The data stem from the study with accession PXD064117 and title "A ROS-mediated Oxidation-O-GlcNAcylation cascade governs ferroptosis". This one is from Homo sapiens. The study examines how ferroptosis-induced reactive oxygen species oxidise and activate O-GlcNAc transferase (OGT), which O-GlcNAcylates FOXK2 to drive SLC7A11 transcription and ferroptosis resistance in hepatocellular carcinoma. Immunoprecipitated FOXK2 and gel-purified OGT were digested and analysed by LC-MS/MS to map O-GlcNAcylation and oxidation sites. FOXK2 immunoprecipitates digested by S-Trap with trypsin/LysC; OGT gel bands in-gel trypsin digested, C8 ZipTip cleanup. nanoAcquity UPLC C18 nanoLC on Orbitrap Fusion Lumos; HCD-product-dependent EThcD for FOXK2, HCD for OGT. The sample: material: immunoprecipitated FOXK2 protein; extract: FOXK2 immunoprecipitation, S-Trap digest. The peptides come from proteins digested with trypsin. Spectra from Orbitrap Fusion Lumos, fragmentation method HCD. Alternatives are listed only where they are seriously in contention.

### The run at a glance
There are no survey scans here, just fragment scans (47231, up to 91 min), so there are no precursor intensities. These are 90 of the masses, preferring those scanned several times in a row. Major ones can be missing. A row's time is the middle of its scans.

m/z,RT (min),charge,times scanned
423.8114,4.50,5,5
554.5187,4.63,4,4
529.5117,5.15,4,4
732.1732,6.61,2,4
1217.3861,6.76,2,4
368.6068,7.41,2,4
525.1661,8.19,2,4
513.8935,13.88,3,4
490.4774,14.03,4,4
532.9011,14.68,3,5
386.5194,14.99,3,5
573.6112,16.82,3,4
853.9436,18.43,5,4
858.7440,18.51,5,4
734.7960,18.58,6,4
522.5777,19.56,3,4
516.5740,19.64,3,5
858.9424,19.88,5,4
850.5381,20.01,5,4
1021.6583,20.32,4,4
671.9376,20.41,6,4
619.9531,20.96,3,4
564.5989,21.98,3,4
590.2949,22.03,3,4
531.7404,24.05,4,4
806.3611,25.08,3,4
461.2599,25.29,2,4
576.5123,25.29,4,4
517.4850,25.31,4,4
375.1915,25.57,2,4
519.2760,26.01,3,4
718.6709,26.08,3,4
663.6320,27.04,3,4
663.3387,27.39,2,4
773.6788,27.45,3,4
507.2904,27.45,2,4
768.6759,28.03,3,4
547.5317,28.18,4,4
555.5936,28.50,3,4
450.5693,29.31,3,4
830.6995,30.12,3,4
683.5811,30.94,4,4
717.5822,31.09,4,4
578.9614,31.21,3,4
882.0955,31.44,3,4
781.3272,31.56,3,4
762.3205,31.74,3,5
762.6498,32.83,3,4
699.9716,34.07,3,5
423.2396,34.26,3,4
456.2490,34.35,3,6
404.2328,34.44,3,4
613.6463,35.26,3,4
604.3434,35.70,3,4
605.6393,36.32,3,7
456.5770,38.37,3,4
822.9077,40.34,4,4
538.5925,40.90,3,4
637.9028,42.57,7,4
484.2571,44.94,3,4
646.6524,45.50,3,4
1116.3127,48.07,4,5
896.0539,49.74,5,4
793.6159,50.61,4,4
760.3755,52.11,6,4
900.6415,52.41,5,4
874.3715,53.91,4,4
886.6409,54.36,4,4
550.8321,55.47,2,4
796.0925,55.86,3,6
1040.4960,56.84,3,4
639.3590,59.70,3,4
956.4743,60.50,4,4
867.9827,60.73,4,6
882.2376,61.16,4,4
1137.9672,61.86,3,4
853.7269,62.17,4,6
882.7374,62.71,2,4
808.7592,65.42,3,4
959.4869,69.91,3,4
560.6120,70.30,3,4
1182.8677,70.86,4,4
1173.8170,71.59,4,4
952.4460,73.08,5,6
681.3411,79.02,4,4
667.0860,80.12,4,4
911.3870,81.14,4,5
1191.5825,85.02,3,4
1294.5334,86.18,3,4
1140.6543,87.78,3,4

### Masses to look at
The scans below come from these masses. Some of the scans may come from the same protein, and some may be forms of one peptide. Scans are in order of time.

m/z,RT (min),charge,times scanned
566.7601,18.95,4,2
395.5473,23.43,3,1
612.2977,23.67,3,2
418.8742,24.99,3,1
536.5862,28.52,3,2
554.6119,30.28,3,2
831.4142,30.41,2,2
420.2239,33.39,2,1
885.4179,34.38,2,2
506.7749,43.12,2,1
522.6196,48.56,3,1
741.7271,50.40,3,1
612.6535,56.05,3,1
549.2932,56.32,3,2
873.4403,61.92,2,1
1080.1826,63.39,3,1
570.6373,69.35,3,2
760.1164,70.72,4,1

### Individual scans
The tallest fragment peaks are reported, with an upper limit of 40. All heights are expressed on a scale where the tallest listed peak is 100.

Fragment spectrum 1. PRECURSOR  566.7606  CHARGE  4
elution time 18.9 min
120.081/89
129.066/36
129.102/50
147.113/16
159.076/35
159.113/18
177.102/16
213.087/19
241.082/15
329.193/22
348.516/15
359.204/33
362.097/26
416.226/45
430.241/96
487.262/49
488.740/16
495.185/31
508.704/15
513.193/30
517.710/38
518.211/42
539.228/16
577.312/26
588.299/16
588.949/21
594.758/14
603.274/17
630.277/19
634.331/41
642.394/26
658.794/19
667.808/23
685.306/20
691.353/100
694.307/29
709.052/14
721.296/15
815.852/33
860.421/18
Call: E(cam)NSKREEEEQQEGGFASPR - less likely; alternatively ENSKREE(cam)EEQQEGGFASPR - less likely; alternatively ENSKRE(cam)EEEQQEGGFASPR - less likely; alternatively ENSKREEE(cam)EQQEGGFASPR - less likely
Same sequence; the site is what is uncertain.
Protein: E3 ubiquitin-protein ligase UHRF1 (UHRF1, Q96T88), if the peptide is right
Annotation under the best match:
691.353	y7
430.241	y4
120.081	immonium F
634.331	y6
159.076	a1
815.852	b13++
359.204	y3
577.312	y5
667.808	y12++
658.794	b10++
603.274	y11++
594.758	b9++

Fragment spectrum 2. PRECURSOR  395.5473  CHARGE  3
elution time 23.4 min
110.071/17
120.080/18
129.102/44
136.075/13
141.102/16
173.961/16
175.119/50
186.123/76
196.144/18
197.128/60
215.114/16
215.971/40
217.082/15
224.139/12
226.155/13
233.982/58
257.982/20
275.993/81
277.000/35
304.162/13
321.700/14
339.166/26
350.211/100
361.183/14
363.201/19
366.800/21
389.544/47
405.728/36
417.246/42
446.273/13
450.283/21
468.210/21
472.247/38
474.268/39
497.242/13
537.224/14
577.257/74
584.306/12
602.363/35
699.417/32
Call: QLDEPKLE(cam)R - about even; alternatively QLDEPK(cam)LER - less likely
Same sequence; the site is what is uncertain.
Protein: Eukaryotic translation initiation factor 4B (EIF4B, P23588), if the peptide is right
Annotation under the best match:
350.211	y5++
175.119	y1
389.544	precursor-H2O+++
474.268	y3
472.247	y7++
405.728	y6-H2O++
602.363	y4
699.417	y5
339.166	b3-H2O
468.210	b4-H2O
361.183	y2
224.139	b2-H2O

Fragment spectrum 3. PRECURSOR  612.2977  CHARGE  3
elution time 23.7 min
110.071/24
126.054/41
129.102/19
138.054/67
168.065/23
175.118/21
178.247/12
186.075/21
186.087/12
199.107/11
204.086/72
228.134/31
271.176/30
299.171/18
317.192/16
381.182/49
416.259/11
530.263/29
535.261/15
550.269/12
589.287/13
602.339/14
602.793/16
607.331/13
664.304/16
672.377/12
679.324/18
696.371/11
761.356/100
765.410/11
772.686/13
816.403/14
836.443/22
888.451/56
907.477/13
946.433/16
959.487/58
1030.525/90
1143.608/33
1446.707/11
Call: GQDSTIAASEQQVAAR plus O-linked sugar of composition HexNAc1 (+203.079 Da), site not determined - highly likely
Protein: Versican core protein (VCAN, P13611)
Annotation:
1030.525	y10
204.086	HexNAc oxonium
138.054	HexNAc fragment oxonium
959.487	y9
888.451	y8
1143.608	y11
228.134	int. QV
168.065	HexNAc-2H2O oxonium
186.075	HexNAc-H2O oxonium
175.118	y1
299.171	int. QVA
317.192	y3
816.403	Y0++
186.087	b2
672.377	y6
416.259	y4
1446.707	y14

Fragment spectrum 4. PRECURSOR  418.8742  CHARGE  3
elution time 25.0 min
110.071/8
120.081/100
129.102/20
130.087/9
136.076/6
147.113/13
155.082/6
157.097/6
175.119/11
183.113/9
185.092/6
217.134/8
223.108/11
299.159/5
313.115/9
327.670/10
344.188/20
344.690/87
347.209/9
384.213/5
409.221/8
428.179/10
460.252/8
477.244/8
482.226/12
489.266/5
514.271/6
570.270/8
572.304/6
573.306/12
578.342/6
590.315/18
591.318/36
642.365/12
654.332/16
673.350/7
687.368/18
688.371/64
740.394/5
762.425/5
Call: EATDAIGHLD(cam)R - less likely
Protein: Interleukin enhancer-binding factor 3 (ILF3, Q12906), if the peptide is right
Annotation:
654.332	y5
175.119	y1
327.670	y5++
477.244	y8++
110.071	immonium H
460.252	y3
384.213	y6++
299.159	y4++

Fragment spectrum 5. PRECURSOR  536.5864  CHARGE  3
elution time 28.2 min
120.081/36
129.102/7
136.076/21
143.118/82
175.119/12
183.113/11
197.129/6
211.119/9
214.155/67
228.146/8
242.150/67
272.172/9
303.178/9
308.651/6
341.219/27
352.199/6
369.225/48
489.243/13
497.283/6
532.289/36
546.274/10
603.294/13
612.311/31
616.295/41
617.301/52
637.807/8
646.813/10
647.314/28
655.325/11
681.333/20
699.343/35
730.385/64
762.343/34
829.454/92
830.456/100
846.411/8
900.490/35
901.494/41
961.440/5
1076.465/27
Call: ARPATDSFDDYPPR - almost certain
Protein: Eukaryotic translation initiation factor 4B (EIF4B, P23588)
Annotation:
369.225	y3
532.289	y4
120.081	immonium F
699.343	b7
762.343	y6
612.311	b6
647.314	y5
1076.465	b10
136.076	immonium Y
681.333	b7-H2O
175.119	y1
211.119	b2-NH3
272.172	y2
228.146	b2
846.411	b8
497.283	b5
352.199	y3-NH3
961.440	b9

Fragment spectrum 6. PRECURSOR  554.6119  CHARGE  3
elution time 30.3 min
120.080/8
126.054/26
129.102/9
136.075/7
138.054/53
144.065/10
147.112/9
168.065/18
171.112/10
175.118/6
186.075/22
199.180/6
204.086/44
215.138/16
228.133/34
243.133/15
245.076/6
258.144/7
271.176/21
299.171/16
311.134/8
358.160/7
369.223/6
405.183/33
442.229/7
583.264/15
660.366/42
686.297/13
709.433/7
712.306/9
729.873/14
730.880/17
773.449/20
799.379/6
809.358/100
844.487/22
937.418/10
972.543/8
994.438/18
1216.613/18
Call: IEDEQALGS(O-HexNAc1)QLQK - highly likely
Protein: Myosin-7 (MYH7, P12883)
Annotation:
138.054	HexNAc fragment oxonium
204.086	HexNAc oxonium
660.366	y6
844.487	y8
186.075	HexNAc-H2O oxonium
773.449	y7
1216.613	y11
168.065	HexNAc-2H2O oxonium
215.138	a2
243.133	b2
729.873	Y0++
686.297	b6
171.112	int. LG
144.065	HexNAc fragment oxonium
129.102	y1-H2O
147.112	y1
972.543	y9
358.160	b3
442.229	int. EQAL
258.144	y2-NH3
799.379	b7
245.076	int. ED

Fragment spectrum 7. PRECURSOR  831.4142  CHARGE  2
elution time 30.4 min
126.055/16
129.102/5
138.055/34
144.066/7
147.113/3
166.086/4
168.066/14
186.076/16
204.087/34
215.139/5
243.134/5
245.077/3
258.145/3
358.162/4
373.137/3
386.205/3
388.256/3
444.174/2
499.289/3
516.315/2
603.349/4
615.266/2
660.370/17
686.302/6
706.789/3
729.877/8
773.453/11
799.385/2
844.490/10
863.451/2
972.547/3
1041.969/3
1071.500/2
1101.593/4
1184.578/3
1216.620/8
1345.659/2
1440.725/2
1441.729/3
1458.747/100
Call: IEDEQALGS(O-HexNAc1)QLQK - highly likely
Protein: Myosin-7 (MYH7, P12883)
Annotation:
1458.747	Y0
204.087	HexNAc oxonium
138.055	HexNAc fragment oxonium
660.370	y6
186.076	HexNAc-H2O oxonium
168.066	HexNAc-2H2O oxonium
773.453	y7
844.490	y8
729.877	Y0++
1216.620	y11
144.066	HexNAc fragment oxonium
686.302	b6
129.102	y1-H2O
243.134	b2
215.139	a2
358.162	b3
603.349	y5
1101.593	y10
386.205	int. LGSQ
972.547	y9
373.137	int. DEQ
388.256	y3
258.145	y2-NH3
245.077	int. ED
147.113	y1
1184.578	b11
499.289	y4-NH3
799.385	b7
1345.659	y12
444.174	int. DEQA
1071.500	b10
516.315	y4
615.266	b5

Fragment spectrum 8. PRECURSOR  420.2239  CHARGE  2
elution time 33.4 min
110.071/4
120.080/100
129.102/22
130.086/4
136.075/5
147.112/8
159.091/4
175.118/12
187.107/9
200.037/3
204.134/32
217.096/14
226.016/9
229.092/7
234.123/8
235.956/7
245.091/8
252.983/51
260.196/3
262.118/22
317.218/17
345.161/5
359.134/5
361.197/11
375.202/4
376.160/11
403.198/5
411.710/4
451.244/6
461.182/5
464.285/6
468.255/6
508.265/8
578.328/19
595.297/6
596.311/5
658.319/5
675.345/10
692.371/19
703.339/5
Call: FNNLFGK - almost certain
Protein: Adhesion G protein-coupled receptor F5 (ADGRF5, Q8IZF2)
Annotation:
120.080	immonium F
204.134	y2
262.118	b2
129.102	y1-H2O
692.371	y6
578.328	y5
376.160	b3
675.345	y6-NH3
187.107	y2-NH3
245.091	b2-NH3
234.123	a2
147.112	y1
229.092	int. NN
464.285	y4
359.134	b3-NH3
411.710	precursor-NH3++
375.202	int. NLF
130.086	y1-NH3

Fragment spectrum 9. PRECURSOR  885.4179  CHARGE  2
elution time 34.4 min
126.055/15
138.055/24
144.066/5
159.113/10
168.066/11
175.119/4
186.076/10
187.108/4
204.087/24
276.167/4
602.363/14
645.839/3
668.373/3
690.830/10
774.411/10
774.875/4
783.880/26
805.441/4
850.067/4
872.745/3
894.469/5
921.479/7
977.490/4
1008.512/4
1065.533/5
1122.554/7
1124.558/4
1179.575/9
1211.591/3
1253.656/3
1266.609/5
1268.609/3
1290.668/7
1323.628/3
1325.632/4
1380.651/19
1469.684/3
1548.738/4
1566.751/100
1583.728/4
Call: SVGGSGGGSFGDNLVTR + O-linked sugar of composition HexNAc1 (+203.079 Da) (site open) - highly likely
Protein: Prelamin-A/C (LMNA, P02545)
Annotation:
1566.751	Y0
783.880	Y0++
138.055	HexNAc fragment oxonium
204.087	HexNAc oxonium
1380.651	y15
602.363	y5
168.066	HexNAc-2H2O oxonium
186.076	HexNAc-H2O oxonium
159.113	a2
774.411	y7
690.830	y15++
1179.575	y12
1122.554	y11
921.479	y8
1065.533	y10
1266.609	y13
144.066	HexNAc fragment oxonium
1008.512	y9
276.167	y2
175.119	y1
187.108	b2
1323.628	y14

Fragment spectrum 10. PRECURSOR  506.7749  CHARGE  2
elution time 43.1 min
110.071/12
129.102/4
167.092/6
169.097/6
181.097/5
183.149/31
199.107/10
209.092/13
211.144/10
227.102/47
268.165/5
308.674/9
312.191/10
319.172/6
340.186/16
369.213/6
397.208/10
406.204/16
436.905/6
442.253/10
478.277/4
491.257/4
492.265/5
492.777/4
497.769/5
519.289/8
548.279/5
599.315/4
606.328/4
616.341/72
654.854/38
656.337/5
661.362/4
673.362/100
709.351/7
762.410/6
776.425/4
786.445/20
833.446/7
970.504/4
Call: EPLGPKESR - more likely than not
Annotation:
673.362	y6
616.341	y5
227.102	b2
183.149	int. PL-CO
786.445	y7
340.186	b3
209.092	b2-H2O
442.253	y8++
211.144	int. PL
312.191	a3
199.107	a2
397.208	b4
308.674	y5++
519.289	y4
369.213	a4
268.165	int. PLG
497.769	precursor-H2O++
656.337	y6-NH3
599.315	y5-NH3

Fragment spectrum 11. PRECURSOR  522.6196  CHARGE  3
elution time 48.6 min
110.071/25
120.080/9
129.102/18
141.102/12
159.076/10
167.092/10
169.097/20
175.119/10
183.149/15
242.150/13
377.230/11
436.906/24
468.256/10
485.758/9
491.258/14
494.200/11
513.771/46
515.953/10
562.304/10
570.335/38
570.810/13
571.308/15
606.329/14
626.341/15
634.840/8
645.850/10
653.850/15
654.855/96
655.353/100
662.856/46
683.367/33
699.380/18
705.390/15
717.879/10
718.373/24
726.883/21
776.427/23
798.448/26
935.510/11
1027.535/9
Call: IQELFHVEPGLQR - almost certain
Protein: E3 ubiquitin-protein ligase UHRF1 (UHRF1, Q96T88)
Annotation:
662.856	y11++
570.335	y5
798.448	y7
110.071	immonium H
718.373	y12-NH3++
726.883	y12++
699.380	y6
653.850	y11-H2O++
242.150	b2
935.510	y8
468.256	y8++
175.119	y1
717.879	y12-H2O++
120.080	immonium F

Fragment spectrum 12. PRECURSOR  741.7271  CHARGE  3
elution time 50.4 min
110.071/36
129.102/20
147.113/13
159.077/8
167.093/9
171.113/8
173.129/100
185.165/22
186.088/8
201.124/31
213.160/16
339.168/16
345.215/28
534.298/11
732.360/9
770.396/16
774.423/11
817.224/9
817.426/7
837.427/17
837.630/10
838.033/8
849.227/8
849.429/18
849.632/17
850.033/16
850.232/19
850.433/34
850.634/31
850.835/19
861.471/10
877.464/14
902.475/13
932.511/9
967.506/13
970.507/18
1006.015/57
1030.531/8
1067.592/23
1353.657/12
Call: VLAGETLSVND(cam)PPDVLDRQK - less likely
Protein: Interleukin enhancer-binding factor 3 (ILF3, Q12906), if the peptide is right
Annotation:
1006.015	y18++
1067.592	y9
185.165	a2
129.102	y1-H2O
970.507	y17++
213.160	b2
770.396	y13++
877.464	y15++
967.506	b10-NH3
147.113	y1
534.298	y9++
1030.531	b19-NH3++

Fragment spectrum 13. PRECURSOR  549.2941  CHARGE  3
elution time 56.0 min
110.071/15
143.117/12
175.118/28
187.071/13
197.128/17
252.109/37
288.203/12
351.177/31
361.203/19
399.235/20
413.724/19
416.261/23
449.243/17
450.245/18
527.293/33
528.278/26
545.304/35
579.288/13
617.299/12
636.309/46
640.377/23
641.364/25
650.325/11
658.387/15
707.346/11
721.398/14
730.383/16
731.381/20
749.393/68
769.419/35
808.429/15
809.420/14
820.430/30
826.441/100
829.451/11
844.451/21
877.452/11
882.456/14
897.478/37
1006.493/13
Call: unidentified

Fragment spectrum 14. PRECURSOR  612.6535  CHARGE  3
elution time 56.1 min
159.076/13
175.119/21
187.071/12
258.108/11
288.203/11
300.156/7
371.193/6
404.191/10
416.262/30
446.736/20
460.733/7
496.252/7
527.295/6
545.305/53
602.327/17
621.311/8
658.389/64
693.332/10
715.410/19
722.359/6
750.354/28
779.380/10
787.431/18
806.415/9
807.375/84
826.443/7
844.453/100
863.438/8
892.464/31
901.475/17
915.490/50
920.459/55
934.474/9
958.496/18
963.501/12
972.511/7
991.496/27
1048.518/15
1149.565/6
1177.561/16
Call: (cam)-IAEGGAAHRAGTLQVGDR - less likely; alternatively IAE(cam)GGAAHRAGTLQVGDR - less likely
Same sequence; the site is what is uncertain.
Protein: Protein scribble homolog (SCRIB, Q14160), if the peptide is right
Annotation under the best match:
920.459	b9
892.464	a9
991.496	b10
175.119	y1
1048.518	b11
963.501	a10
496.252	b10++
460.733	b9++
371.193	b3
1149.565	b12

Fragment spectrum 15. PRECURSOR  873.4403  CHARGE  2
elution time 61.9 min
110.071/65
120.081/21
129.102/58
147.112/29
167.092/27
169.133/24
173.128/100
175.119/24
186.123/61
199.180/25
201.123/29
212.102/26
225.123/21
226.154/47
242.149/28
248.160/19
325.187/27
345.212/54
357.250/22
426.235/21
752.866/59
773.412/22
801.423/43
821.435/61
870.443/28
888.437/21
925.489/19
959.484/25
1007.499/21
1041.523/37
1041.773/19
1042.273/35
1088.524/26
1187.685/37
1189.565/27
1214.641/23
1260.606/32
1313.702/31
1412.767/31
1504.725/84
Call: LQPFATEADVE(cam)EALR - less likely; alternatively LQPFATEADVEE(cam)ALR - less likely
Same sequence; the site is what is uncertain.
Protein: DNA replication licensing factor MCM5 (MCM5, P33992), if the peptide is right
Annotation under the best match:
1504.725	y13
752.866	y13++
1260.606	y11
242.149	b2
1189.565	y10
1088.524	y9
959.484	y8
175.119	y1
773.412	y6
120.081	immonium F
225.123	b2-NH3
888.437	y7

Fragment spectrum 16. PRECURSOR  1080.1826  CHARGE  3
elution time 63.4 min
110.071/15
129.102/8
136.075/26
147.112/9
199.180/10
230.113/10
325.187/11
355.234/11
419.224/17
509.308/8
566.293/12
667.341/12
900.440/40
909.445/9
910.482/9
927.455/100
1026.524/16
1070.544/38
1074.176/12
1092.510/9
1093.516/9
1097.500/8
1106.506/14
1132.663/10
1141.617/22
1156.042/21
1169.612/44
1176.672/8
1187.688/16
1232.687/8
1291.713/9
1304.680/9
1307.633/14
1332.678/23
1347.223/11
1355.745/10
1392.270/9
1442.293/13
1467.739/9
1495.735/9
Call: ISRVEAEDVGVYYC(cam)AN(deam)LQELPYTFGGGTK picked at isotope +1 - about even; alternatively ISRVEAEDVGVYYC(cam)ANLQ(deam)ELPYTFGGGTK picked at isotope +1 - less likely; alternatively ISRVEAEDVGVYYC(cam)AN(deam)LQ(deam)ELPYTFGGGTK - less likely
The 1 Da shift has two readings: isotope or deamidation.
Annotation under the best match:
927.455	y9
900.440	b8
136.075	immonium Y
1156.042	b20++
419.224	y5
566.293	y6
667.341	y7
1074.176	precursor-NH3+++
909.445	y9-H2O
147.112	y1
129.102	y1-H2O

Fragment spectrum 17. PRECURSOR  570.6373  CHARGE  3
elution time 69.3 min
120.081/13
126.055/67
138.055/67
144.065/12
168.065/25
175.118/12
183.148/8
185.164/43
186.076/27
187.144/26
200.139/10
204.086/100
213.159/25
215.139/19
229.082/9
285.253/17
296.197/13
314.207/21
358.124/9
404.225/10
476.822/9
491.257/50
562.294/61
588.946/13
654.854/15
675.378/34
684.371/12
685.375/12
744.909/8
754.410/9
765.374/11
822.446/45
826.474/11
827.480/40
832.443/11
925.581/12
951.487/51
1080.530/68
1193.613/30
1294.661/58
Call: unassigned

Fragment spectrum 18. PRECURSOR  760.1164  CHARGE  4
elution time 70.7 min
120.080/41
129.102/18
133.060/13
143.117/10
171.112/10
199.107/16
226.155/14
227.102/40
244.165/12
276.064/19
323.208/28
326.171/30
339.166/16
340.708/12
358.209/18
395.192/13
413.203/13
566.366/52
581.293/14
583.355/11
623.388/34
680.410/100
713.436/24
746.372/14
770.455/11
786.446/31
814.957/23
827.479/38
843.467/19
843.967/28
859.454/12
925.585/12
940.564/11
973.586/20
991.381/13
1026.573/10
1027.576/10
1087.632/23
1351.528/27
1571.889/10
Call: not identified

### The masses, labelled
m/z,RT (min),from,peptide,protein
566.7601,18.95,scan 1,E(cam)NSKREEEEQQEGGFASPR (only a guess),"UHRF1, if the peptide is right"
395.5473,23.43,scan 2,QLDEPKLE(cam)R (uncertain),"EIF4B, if the peptide is right"
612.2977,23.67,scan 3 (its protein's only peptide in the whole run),GQDSTIAASEQQVAAR with O-linked sugar of composition HexNAc1 (+203.079 Da) (unlocalised),VCAN (rests on one peptide)
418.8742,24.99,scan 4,EATDAIGHLD(cam)R (only a guess),"ILF3, if the peptide is right"
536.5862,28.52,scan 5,ARPATDSFDDYPPR,EIF4B
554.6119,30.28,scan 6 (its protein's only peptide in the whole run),IEDEQALGS(O-HexNAc1)QLQK,MYH7 (rests on one peptide)
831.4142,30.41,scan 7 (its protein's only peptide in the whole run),IEDEQALGS(O-HexNAc1)QLQK,MYH7 (rests on one peptide)
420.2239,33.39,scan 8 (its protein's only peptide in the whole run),FNNLFGK,ADGRF5 (rests on one peptide)
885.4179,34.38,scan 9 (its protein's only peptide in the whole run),"SVGGSGGGSFGDNLVTR, carrying O-linked sugar of composition HexNAc1 (+203.079 Da) at an undetermined site",LMNA (rests on one peptide)
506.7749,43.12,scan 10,EPLGPKESR (uncertain),-
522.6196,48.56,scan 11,IQELFHVEPGLQR,UHRF1
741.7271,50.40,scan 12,VLAGETLSVND(cam)PPDVLDRQK (only a guess),"ILF3, if the peptide is right"
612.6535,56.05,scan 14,(cam)-IAEGGAAHRAGTLQVGDR (only a guess),"SCRIB, if the peptide is right"
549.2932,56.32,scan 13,not assigned,-
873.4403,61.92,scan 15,LQPFATEADVE(cam)EALR (only a guess),"MCM5, if the peptide is right"
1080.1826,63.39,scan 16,ISRVEAEDVGVYYC(cam)AN(deam)LQELPYTFGGGTK picked at isotope +1 (only a guess),-
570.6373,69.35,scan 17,not assigned,-
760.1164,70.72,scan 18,not assigned,-